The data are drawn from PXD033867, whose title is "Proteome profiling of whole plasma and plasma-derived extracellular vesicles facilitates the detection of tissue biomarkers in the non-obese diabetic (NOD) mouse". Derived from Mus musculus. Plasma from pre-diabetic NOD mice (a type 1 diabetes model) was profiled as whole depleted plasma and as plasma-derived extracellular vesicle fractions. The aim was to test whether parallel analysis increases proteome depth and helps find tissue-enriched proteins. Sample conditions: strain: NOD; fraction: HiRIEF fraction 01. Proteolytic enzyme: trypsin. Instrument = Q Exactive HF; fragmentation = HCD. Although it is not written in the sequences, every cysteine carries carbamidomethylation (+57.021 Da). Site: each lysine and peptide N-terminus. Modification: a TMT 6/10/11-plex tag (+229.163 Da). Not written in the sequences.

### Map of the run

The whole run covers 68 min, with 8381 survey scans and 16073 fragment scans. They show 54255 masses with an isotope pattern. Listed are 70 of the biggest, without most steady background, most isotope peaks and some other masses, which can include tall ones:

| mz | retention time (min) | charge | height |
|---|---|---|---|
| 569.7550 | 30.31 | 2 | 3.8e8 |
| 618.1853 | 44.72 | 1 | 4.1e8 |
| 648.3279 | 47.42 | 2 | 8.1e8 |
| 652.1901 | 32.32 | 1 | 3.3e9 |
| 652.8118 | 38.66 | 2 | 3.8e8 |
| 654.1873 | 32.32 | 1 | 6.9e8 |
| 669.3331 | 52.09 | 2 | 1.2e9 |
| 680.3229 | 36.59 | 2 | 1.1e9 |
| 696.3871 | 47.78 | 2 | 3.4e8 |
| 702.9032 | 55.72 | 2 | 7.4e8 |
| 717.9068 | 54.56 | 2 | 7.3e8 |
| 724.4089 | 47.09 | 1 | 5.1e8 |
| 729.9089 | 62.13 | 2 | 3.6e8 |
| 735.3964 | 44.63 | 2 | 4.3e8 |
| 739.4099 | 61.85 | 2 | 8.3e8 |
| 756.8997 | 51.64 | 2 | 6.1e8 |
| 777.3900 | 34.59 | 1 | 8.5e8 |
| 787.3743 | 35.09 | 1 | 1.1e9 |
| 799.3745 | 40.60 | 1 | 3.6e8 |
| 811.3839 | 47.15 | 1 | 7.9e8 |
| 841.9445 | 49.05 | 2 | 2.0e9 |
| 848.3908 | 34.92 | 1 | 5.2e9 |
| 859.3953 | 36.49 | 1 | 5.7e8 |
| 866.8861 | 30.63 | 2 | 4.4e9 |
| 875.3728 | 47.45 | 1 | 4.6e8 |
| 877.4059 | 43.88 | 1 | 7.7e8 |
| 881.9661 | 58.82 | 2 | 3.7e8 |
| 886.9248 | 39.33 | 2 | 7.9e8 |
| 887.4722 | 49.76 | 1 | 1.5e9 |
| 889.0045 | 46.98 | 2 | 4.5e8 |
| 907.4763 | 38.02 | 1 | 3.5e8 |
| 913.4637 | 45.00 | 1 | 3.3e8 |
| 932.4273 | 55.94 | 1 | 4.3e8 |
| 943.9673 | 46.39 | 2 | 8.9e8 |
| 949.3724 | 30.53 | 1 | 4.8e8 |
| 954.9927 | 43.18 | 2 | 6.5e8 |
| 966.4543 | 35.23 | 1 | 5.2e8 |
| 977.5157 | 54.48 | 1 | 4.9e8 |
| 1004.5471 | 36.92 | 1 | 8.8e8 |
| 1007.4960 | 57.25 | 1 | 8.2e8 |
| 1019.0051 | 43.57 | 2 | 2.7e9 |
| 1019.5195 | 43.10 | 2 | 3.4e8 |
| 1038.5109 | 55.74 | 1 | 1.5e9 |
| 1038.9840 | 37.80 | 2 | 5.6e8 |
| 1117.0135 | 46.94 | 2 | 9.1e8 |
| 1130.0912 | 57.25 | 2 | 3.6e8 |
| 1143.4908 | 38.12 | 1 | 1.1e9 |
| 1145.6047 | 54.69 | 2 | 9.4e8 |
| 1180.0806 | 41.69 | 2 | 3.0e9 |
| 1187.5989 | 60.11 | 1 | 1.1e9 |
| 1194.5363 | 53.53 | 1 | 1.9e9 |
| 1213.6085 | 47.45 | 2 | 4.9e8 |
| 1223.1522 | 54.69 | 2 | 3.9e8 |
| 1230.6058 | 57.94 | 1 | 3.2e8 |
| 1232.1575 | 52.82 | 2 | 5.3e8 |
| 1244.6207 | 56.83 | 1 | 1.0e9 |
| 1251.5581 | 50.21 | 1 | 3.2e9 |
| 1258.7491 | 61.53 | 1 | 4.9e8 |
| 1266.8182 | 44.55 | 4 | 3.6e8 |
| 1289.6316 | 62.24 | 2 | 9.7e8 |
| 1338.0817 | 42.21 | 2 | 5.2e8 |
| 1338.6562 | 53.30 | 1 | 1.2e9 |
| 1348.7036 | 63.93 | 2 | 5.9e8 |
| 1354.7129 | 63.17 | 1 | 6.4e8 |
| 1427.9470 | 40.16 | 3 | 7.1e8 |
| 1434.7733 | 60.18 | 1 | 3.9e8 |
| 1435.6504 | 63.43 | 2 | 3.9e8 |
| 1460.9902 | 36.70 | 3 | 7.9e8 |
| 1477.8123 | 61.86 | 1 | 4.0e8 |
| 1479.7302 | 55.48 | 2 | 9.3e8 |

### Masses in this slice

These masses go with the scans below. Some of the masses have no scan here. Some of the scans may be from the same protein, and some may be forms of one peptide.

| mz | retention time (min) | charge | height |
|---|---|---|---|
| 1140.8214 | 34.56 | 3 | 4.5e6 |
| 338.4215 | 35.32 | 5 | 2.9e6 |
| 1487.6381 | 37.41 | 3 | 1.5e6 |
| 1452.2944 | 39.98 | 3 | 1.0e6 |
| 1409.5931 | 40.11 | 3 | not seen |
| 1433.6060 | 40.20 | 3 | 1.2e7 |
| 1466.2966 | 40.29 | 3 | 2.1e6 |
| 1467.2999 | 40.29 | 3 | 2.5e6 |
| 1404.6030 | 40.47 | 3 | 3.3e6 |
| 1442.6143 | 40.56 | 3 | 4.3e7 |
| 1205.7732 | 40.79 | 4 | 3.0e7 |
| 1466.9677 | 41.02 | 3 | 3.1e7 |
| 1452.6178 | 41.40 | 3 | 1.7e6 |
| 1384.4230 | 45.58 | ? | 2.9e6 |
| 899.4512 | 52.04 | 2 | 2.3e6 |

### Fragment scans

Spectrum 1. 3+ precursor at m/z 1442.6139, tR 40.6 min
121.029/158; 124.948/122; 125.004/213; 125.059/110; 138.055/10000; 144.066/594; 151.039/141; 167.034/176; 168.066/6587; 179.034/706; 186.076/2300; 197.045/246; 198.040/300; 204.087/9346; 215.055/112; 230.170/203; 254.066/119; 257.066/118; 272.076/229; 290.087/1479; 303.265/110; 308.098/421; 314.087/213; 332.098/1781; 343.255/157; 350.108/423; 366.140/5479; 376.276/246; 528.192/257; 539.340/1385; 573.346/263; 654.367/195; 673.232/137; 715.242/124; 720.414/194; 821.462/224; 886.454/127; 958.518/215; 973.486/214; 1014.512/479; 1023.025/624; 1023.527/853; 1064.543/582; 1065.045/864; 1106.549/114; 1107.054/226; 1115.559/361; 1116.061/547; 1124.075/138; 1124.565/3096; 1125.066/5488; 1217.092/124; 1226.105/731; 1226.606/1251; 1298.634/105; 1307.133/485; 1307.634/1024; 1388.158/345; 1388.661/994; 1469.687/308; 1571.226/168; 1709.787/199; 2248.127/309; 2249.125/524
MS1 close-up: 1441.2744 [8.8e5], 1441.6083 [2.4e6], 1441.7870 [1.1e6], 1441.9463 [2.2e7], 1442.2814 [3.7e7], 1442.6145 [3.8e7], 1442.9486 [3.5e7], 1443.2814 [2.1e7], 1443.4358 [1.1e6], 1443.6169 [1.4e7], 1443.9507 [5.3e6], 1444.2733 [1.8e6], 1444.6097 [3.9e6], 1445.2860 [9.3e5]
Ions assigned:
oxonium HexNAc fragment: 138.055
oxonium HexNAc fragment: 144.066
oxonium HexNAc-2H2O: 168.066
oxonium HexNAc-H2O: 186.076
oxonium HexNAc: 204.087
intact tag: 230.170
b1: 343.255
oxonium HexHexNAc: 366.140
y1: 376.276
oxonium Hex2HexNAc: 528.192
y2: 539.340
b3: 573.346
y3: 654.367
b4: 720.414
b5: 821.462
y5: 886.454
b6: 958.518
y6: 973.486
Y0++: 1023.025
Y0++ 13C: 1023.527
Y1++: 1124.565
Y1++ 13C: 1125.066
Y2++: 1226.105
Y2++ 13C: 1226.606
Y3++: 1307.133
y9-H2O: 1307.634
Y4++: 1388.158
Y4++ 13C: 1388.661
Y1: 2248.127
Y1 13C: 2249.125
Peptide candidates:
  LTEFTHNSTMDYK with an N-glycan of about 2279 Da, composition not settled, taking the precursor as the M+2 isotope peak [90%]
Protein: Complement factor H (Cfh, P06909)

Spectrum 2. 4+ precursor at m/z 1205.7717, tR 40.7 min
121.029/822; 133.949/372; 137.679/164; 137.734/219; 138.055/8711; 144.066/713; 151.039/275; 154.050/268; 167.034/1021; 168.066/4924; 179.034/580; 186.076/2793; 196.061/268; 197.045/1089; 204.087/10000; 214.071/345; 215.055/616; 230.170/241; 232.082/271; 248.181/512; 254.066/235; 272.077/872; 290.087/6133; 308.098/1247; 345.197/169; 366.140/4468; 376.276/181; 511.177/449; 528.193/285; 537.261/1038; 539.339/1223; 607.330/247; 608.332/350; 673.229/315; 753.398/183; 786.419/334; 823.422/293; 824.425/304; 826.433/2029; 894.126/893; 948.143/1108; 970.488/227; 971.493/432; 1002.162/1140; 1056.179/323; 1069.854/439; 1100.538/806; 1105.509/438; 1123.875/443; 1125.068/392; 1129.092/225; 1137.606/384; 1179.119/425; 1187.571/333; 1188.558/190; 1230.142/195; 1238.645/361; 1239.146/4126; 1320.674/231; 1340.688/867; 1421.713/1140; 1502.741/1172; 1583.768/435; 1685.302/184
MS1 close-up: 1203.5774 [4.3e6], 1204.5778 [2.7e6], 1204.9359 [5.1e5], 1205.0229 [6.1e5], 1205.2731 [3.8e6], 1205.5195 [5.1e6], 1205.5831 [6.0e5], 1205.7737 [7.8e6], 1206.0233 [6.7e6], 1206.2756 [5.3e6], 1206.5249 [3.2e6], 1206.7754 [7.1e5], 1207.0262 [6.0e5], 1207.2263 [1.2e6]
Ions assigned: -
Peptide candidates: no peptide assigned

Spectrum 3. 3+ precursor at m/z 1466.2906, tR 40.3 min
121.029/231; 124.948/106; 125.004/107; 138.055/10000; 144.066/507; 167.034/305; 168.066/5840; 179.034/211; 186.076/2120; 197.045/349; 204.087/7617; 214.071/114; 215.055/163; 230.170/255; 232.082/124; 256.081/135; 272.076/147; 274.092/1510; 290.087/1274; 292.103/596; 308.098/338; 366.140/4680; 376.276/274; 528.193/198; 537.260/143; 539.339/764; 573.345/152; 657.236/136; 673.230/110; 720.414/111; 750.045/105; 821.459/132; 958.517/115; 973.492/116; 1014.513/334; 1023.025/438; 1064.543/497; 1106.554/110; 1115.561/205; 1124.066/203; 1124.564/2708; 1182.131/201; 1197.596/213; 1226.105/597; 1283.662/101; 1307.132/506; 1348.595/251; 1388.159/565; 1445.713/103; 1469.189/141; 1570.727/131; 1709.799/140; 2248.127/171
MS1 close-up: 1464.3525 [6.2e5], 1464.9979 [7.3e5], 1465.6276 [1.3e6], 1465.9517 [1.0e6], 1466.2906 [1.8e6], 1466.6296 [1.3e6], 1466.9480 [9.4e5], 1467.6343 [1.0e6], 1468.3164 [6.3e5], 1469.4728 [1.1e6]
Ions assigned:
oxonium HexNAc fragment: 138.055
oxonium HexNAc fragment: 144.066
oxonium HexNAc-2H2O: 168.066
oxonium HexNAc-H2O: 186.076
oxonium HexNAc: 204.087
intact tag: 230.170
oxonium NeuAc-H2O: 274.092
oxonium NeuAc: 292.103
oxonium HexHexNAc: 366.140
y1: 376.276
oxonium Hex2HexNAc: 528.193
y2: 539.339
b3: 573.345
oxonium HexHexNAcNeuAc: 657.236
b4: 720.414
Y1+++: 750.045
b5: 821.459
b6: 958.517
y6: 973.492
Y0++: 1023.025
Y1++: 1124.564
Y1+Fuc++: 1197.596
Y2++: 1226.105
Y3++: 1307.132
Y4++: 1388.159
Y5++: 1469.189
Y1: 2248.127
Peptide candidates:
  LTEFTHNSTMDYK carrying about 2352 Da of N-glycan of unsettled composition [90%]
Protein: Complement factor H (Cfh, P06909)

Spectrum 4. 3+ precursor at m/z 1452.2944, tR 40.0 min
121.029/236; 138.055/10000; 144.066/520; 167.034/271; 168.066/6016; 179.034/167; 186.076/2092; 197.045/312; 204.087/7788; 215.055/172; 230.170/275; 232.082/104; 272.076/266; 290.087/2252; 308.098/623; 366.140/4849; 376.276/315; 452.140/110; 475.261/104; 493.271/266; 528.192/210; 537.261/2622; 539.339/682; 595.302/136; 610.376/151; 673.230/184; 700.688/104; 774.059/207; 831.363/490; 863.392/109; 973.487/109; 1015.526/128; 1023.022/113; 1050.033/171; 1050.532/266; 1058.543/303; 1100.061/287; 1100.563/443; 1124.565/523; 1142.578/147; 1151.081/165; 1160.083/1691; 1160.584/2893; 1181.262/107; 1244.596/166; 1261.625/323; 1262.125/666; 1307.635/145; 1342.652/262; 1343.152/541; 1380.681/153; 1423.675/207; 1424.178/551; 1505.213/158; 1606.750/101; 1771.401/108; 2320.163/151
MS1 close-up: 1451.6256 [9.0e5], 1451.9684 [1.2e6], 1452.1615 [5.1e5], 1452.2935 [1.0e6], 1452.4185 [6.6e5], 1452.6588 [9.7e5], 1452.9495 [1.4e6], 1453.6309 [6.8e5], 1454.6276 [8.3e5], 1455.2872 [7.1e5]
Ions assigned:
oxonium HexNAc fragment: 138.055
oxonium HexNAc fragment: 144.066
oxonium HexNAc-2H2O: 168.066
oxonium HexNAc-H2O: 186.076
oxonium HexNAc: 204.087
intact tag: 230.170
oxonium HexHexNAc: 366.140
y1: 376.276
oxonium Hex2HexNAc: 528.192
y2: 539.339
y6: 973.487
Y0++: 1023.022
Y1++: 1124.565
b8-NH3: 1142.578
y9-H2O: 1307.635
Peptide candidates:
  LTEFTHNSTMDYK plus an N-glycan near 2310 Da; its composition is open [90%]
Protein: Complement factor H (Cfh, P06909)

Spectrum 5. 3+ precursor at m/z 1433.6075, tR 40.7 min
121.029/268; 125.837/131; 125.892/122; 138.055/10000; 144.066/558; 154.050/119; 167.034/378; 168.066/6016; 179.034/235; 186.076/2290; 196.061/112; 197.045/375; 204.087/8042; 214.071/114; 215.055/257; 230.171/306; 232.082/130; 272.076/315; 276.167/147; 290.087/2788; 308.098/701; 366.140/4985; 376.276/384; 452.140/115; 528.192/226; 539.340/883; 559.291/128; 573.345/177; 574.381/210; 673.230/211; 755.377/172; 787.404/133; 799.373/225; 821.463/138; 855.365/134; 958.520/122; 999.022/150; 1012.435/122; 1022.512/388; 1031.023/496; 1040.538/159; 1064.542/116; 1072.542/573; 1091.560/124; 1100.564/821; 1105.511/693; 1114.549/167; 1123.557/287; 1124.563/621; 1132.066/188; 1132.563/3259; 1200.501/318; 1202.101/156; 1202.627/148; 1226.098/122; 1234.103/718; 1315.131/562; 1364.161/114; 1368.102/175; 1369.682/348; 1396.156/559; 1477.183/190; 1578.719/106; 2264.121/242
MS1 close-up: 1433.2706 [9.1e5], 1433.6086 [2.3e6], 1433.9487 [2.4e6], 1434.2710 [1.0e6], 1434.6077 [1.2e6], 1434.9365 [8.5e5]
Ions assigned:
oxonium HexNAc fragment: 138.055
oxonium HexNAc fragment: 144.066
oxonium HexNAc-2H2O: 168.066
oxonium HexNAc-H2O: 186.076
oxonium HexNAc: 204.087
intact tag: 230.171
oxonium NeuGc-H2O: 290.087
oxonium NeuGc: 308.098
oxonium HexHexNAc: 366.140
y1: 376.276
oxonium Hex2HexNAc: 528.192
y2: 539.340
b3: 573.345
b5: 821.463
b6: 958.520
Y1++: 1124.563
Y2++: 1226.098
Peptide candidates:
  LTEFTHN(+2253.78)STMDYK [90%]
Protein: Complement factor H (Cfh, P06909)

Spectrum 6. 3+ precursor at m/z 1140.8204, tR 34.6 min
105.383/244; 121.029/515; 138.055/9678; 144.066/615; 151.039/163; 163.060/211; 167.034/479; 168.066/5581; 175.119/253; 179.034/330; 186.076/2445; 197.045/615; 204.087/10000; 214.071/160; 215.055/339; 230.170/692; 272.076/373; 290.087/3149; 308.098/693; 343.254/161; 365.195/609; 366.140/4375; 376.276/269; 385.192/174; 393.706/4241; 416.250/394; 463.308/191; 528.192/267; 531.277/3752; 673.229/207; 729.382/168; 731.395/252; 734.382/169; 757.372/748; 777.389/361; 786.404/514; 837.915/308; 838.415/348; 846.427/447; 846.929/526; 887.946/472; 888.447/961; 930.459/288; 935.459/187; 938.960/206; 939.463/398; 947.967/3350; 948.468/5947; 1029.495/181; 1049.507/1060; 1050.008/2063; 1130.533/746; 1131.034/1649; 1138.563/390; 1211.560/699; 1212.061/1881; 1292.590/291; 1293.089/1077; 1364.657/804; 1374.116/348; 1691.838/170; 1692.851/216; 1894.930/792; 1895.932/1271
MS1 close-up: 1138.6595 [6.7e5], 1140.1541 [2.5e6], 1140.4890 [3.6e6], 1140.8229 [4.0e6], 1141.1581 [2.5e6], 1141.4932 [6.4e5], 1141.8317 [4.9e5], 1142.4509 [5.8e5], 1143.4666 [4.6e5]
Ions assigned:
oxonium HexNAc fragment: 138.055
oxonium HexNAc fragment: 144.066
oxonium HexNAc-2H2O: 168.066
oxonium HexNAc-H2O: 186.076
oxonium HexNAc: 204.087
intact tag: 230.170
oxonium NeuGc-H2O: 290.087
oxonium NeuGc: 308.098
oxonium HexHexNAc: 366.140
y1: 376.276
b1: 416.250
y2: 463.308
oxonium Hex2HexNAc: 528.192
b2: 531.277
a4: 729.382
b4: 757.372
Y0++: 846.427
Y0++ 13C: 846.929
Y1++: 947.967
Y1++ 13C: 948.468
Y2++: 1049.507
Y2++ 13C: 1050.008
Y3++: 1130.533
Y3++ 13C: 1131.034
Y4++: 1211.560
Y4++ 13C: 1212.061
Y5++: 1292.590
Y5++ 13C: 1293.089
Y0: 1691.838
Y0 13C: 1692.851
Y1: 1894.930
Y1 13C: 1895.932
Peptide candidates:
  WDPEPN(+1726.59)CTSK selected as M+2 [90%]
Protein: Complement factor H (Cfh, P06909)

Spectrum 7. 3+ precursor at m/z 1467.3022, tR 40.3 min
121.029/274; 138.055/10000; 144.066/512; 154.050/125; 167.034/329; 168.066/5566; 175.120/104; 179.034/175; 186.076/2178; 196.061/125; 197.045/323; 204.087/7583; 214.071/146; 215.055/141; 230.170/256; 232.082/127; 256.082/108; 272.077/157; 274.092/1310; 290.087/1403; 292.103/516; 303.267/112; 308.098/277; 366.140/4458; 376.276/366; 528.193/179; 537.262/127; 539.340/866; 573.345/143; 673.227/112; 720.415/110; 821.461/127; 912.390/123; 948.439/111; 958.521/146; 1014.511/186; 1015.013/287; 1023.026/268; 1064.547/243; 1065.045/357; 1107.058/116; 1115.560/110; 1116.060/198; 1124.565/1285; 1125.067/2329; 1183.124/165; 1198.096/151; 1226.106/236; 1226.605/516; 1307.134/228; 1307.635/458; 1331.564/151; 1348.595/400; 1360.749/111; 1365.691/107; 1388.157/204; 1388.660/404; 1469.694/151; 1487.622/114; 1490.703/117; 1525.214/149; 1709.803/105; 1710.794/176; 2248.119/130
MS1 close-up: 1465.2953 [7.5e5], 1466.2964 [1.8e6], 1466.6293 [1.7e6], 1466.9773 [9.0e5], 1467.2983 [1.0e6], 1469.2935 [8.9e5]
Ions assigned:
oxonium HexNAc fragment: 138.055
oxonium HexNAc fragment: 144.066
oxonium HexNAc-2H2O: 168.066
oxonium HexNAc-H2O: 186.076
oxonium HexNAc: 204.087
intact tag: 230.170
oxonium HexHexNAc: 366.140
y1: 376.276
oxonium Hex2HexNAc: 528.193
y2: 539.340
b3: 573.345
b4: 720.415
b5: 821.461
b6: 958.521
Y0++: 1023.026
Y1++: 1124.565
Y1++ 13C: 1125.067
Y2++: 1226.106
Y2++ 13C: 1226.605
Y3++: 1307.134
y9-H2O: 1307.635
Y4++: 1388.157
Y4++ 13C: 1388.660
Y1: 2248.119
Peptide candidates:
  LTEFTHNSTMDYK carrying about 2353 Da of N-glycan of unsettled composition, taking the precursor as the M+2 isotope peak [90%]
Protein: Complement factor H (Cfh, P06909)

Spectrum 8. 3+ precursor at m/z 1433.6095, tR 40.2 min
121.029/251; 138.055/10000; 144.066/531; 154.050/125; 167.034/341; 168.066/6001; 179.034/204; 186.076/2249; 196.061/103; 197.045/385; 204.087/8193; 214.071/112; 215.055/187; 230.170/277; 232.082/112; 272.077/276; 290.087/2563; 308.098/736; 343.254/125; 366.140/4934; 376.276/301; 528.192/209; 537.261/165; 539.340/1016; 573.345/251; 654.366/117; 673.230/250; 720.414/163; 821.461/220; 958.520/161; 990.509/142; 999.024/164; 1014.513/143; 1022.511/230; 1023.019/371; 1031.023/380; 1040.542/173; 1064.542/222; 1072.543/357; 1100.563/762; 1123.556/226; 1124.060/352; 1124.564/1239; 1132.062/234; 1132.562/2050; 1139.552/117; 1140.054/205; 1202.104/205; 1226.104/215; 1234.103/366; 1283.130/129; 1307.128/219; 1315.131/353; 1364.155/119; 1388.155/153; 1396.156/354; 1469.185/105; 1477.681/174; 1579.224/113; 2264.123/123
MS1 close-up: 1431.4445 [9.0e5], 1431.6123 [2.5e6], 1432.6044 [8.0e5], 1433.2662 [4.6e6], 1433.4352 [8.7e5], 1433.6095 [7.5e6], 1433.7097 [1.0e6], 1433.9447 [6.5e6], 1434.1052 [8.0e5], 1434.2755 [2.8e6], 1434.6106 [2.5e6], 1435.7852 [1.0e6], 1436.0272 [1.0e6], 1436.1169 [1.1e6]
Ions assigned:
oxonium HexNAc fragment: 138.055
oxonium HexNAc fragment: 144.066
oxonium HexNAc-2H2O: 168.066
oxonium HexNAc-H2O: 186.076
oxonium HexNAc: 204.087
intact tag: 230.170
oxonium NeuGc-H2O: 290.087
oxonium NeuGc: 308.098
b1: 343.254
oxonium HexHexNAc: 366.140
y1: 376.276
oxonium Hex2HexNAc: 528.192
y2: 539.340
b3: 573.345
y3: 654.366
b4: 720.414
b5: 821.461
b6: 958.520
Y0++: 1023.019
Y1++: 1124.564
Y2++: 1226.104
Y3++: 1307.128
Y4++: 1388.155
Y5++: 1469.185
Peptide candidates:
  LTEFTHN(+2253.78)STMDYK [90%]
Protein: Complement factor H (Cfh, P06909)

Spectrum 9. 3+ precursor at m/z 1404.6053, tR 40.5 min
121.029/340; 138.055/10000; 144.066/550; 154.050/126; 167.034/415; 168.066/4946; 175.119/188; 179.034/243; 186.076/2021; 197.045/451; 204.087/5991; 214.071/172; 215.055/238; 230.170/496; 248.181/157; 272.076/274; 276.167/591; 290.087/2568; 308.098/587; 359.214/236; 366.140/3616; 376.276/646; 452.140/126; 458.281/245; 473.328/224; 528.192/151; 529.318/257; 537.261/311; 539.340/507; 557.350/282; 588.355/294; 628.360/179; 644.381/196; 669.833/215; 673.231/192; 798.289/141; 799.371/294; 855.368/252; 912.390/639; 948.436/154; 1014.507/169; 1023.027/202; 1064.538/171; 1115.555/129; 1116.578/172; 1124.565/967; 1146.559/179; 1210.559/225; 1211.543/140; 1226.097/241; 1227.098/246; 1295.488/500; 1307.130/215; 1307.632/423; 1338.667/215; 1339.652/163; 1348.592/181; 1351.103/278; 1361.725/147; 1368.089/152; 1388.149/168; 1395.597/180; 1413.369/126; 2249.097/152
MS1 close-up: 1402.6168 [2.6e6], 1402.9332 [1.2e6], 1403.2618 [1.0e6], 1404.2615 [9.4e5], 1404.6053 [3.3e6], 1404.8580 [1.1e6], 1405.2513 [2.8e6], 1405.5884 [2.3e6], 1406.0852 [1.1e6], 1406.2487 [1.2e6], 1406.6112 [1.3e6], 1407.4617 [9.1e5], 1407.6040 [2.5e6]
Ions assigned: -
Peptide candidates: no peptide assigned

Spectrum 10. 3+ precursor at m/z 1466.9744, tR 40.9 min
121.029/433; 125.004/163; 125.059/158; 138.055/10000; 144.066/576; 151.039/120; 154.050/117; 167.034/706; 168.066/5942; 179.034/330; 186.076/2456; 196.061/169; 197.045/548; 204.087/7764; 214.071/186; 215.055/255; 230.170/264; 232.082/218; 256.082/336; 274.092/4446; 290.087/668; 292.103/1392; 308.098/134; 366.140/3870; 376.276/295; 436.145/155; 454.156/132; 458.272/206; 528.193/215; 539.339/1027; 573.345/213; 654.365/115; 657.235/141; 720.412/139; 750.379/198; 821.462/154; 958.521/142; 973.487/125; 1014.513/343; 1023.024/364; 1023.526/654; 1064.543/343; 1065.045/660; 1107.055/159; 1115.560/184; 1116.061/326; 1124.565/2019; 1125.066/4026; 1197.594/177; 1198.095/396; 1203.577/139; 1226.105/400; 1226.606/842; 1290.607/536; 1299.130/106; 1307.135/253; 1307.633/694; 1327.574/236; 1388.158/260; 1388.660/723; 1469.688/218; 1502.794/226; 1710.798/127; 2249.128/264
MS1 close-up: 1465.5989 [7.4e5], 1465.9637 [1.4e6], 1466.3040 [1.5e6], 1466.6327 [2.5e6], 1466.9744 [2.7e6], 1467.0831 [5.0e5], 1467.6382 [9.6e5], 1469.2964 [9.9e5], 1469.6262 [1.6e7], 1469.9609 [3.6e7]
Ions assigned:
oxonium HexNAc fragment: 138.055
oxonium HexNAc fragment: 144.066
oxonium HexNAc-2H2O: 168.066
oxonium HexNAc-H2O: 186.076
oxonium HexNAc: 204.087
intact tag: 230.170
oxonium HexHexNAc: 366.140
y1: 376.276
oxonium Hex2HexNAc: 528.193
y2: 539.339
b3: 573.345
y3: 654.365
b4: 720.412
b5: 821.462
b6: 958.521
y6: 973.487
Y0++: 1023.024
Y0++ 13C: 1023.526
Y1++: 1124.565
Y1++ 13C: 1125.066
Y2++: 1226.105
Y2++ 13C: 1226.606
Y3++: 1307.135
y9-H2O: 1307.633
Y4++: 1388.158
Y4++ 13C: 1388.660
Peptide candidates:
  LTEFTHNSTMDYK, glycosylated (about 2353 Da of glycan, composition uncertain), taking the precursor as the M+1 isotope peak [90%]
Protein: Complement factor H (Cfh, P06909)

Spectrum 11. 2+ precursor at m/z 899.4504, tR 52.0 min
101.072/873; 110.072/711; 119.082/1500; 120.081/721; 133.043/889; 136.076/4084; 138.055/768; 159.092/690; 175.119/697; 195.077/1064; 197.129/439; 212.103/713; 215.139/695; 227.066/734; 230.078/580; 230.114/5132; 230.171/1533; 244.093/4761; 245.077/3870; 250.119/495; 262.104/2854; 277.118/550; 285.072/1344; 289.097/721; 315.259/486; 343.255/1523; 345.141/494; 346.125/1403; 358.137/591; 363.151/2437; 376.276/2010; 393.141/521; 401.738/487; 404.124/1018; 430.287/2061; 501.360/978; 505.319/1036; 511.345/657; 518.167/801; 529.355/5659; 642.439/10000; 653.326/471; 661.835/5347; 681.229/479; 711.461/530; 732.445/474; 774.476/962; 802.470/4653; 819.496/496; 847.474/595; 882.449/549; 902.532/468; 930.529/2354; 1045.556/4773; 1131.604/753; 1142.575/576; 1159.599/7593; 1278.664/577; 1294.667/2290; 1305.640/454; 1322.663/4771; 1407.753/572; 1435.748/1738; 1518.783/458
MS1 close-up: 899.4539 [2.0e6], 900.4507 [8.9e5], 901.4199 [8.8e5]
Ions assigned:
immonium Q: 101.072
immonium C(cam): 133.043
immonium Y: 136.076
int LT-H2O: 197.129
int TQ-H2O: 212.103
int LT: 215.139
int DN: 230.078
int TQ: 230.114
intact tag: 230.171
y2-H2O: 244.093
y2-NH3: 245.077
y2: 262.104
int CQ: 289.097
a1: 315.259
b1: 343.255
y3-H2O: 345.141
y3-NH3: 346.125
int QDN: 358.137
y3: 363.151
int DNY: 393.141
int CQD: 404.124
b2: 430.287
a3: 501.360
b3-H2O: 511.345
int CQDN: 518.167
b3: 529.355
b4: 642.439
a5: 774.476
b5: 802.470
a6: 902.532
b6: 930.529
b7: 1045.556
a8: 1131.604
b8-NH3: 1142.575
b8: 1159.599
a9: 1294.667
b9-NH3: 1305.640
b9: 1322.663
a10: 1407.753
b10: 1435.748
b11-H2O: 1518.783
Peptide candidates:
  LSVLCQDNYLTQD [99%]
Protein: Complement factor H (Cfh, P06909)

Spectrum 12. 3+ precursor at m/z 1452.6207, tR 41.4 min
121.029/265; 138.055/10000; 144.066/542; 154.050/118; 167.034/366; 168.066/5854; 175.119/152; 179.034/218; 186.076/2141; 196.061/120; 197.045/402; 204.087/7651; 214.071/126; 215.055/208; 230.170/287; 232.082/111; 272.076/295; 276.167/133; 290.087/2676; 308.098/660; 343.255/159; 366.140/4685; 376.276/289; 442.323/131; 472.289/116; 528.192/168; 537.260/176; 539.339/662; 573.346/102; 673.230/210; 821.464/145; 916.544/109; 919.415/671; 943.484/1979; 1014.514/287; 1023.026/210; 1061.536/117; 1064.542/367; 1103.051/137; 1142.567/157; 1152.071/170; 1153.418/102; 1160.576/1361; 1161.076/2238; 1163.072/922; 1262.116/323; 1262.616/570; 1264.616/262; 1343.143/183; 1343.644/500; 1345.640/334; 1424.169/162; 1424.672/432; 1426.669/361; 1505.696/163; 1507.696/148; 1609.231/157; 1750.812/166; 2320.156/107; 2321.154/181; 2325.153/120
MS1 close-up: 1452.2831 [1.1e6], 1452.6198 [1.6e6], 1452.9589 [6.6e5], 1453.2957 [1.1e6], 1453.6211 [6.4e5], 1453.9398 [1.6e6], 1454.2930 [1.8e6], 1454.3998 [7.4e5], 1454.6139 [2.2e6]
Ions assigned: -
Peptide candidates: no confident match

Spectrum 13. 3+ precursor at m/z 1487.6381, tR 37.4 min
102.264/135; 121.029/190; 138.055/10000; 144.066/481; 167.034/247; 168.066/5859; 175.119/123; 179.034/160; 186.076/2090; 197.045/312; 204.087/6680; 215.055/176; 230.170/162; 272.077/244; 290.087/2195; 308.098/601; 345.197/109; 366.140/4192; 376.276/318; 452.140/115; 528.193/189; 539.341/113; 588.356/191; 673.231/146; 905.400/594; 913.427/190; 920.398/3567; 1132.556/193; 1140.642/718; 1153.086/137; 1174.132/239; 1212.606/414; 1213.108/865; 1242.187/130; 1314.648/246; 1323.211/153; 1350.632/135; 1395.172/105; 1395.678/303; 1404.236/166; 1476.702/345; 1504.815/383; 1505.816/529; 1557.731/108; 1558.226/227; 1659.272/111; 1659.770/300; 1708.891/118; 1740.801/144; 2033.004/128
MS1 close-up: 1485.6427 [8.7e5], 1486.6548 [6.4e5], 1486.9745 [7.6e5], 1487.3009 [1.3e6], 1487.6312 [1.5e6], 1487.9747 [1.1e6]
Ions assigned:
oxonium HexNAc fragment: 138.055
oxonium HexNAc fragment: 144.066
oxonium HexNAc-2H2O: 168.066
y1: 175.119
oxonium HexNAc-H2O: 186.076
oxonium HexNAc: 204.087
intact tag: 230.170
b1: 345.197
oxonium HexHexNAc: 366.140
oxonium Hex2HexNAc: 528.193
b6: 920.398
Y1++: 1212.606
Y1++ 13C: 1213.108
b10: 1350.632
Y3++: 1395.172
Y3++ 13C: 1395.678
Peptide candidates:
  DNSCVDPPHVPNATIVTR plus an N-glycan near 2239 Da; its composition is open, taking the precursor as the M+1 isotope peak [90%]
Protein: Complement factor H (Cfh, P06909)

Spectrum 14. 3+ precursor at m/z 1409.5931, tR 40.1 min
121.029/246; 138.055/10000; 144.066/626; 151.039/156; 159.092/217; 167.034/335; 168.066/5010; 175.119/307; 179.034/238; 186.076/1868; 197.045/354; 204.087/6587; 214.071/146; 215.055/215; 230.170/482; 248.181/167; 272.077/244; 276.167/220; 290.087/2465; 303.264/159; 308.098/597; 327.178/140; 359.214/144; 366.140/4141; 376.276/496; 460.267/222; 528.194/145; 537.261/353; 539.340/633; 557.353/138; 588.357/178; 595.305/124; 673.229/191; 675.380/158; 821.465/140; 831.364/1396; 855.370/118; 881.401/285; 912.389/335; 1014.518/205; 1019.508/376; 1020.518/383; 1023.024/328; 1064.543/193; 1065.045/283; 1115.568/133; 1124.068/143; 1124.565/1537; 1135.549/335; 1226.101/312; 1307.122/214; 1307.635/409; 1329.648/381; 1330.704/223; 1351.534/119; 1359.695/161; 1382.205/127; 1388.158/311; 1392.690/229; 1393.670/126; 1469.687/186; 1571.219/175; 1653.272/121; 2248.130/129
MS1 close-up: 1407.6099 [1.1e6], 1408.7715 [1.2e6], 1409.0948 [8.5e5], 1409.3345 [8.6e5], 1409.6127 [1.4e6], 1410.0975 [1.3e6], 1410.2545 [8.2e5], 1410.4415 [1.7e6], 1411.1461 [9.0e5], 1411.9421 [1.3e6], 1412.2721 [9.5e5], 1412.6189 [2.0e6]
Ions assigned:
oxonium HexNAc fragment: 138.055
oxonium HexNAc fragment: 144.066
oxonium HexNAc-2H2O: 168.066
oxonium HexNAc-H2O: 186.076
oxonium HexNAc: 204.087
intact tag: 230.170
oxonium NeuGc-H2O: 290.087
oxonium NeuGc: 308.098
oxonium HexHexNAc: 366.140
y1: 376.276
oxonium Hex2HexNAc: 528.194
y2: 539.340
b5: 821.465
Y0++: 1023.024
Y1++: 1124.565
Y2++: 1226.101
Y3++: 1307.122
y9-H2O: 1307.635
Y4++: 1388.158
Y1: 2248.130
Peptide candidates:
  LTEFTHNSTMDYK carrying about 2180 Da of N-glycan of unsettled composition, taking the precursor as the M+2 isotope peak [90%]
Protein: Complement factor H (Cfh, P06909)

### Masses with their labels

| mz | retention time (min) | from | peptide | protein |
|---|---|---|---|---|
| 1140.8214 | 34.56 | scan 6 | WDPEPN(+1726.59)CTSK selected as M+2 | Cfh |
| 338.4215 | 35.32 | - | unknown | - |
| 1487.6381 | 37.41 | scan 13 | DNSCVDPPHVPNATIVTR with an N-glycan of about 2239 Da, composition not settled, taking the precursor as the M+1 isotope peak | Cfh |
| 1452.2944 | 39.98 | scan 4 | LTEFTHNSTMDYK, glycosylated (about 2310 Da of glycan, composition uncertain) | Cfh |
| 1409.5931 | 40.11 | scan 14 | LTEFTHNSTMDYK carrying about 2180 Da of N-glycan of unsettled composition, taking the precursor as the M+2 isotope peak | Cfh |
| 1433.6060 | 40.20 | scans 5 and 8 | LTEFTHN(+2253.78)STMDYK | Cfh |
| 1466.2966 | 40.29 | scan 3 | LTEFTHNSTMDYK plus an N-glycan near 2352 Da; its composition is open | Cfh |
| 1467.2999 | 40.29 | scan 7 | LTEFTHNSTMDYK with an N-glycan of about 2353 Da, composition not settled, taking the precursor as the M+2 isotope peak | Cfh |
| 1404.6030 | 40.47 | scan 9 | unknown | - |
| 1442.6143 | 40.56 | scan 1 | LTEFTHNSTMDYK with an N-glycan of about 2279 Da, composition not settled, taking the precursor as the M+2 isotope peak | Cfh |
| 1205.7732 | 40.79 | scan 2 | unknown | - |
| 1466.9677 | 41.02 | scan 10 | LTEFTHNSTMDYK plus an N-glycan near 2353 Da; its composition is open, taking the precursor as the M+1 isotope peak | Cfh |
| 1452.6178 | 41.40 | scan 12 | unknown | - |
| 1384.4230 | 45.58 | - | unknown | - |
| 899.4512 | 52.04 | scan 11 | LSVLCQDNYLTQD | Cfh |

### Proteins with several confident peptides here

- Scans 1, 3, 4, 5, 6, 7, 8, 10, 11, 13 and 14: 4 peptides of Complement factor H (Cfh, P06909). These scans cover residues 767-779, 796-805, 832-844 and 1050-1067 of its 1234 residues.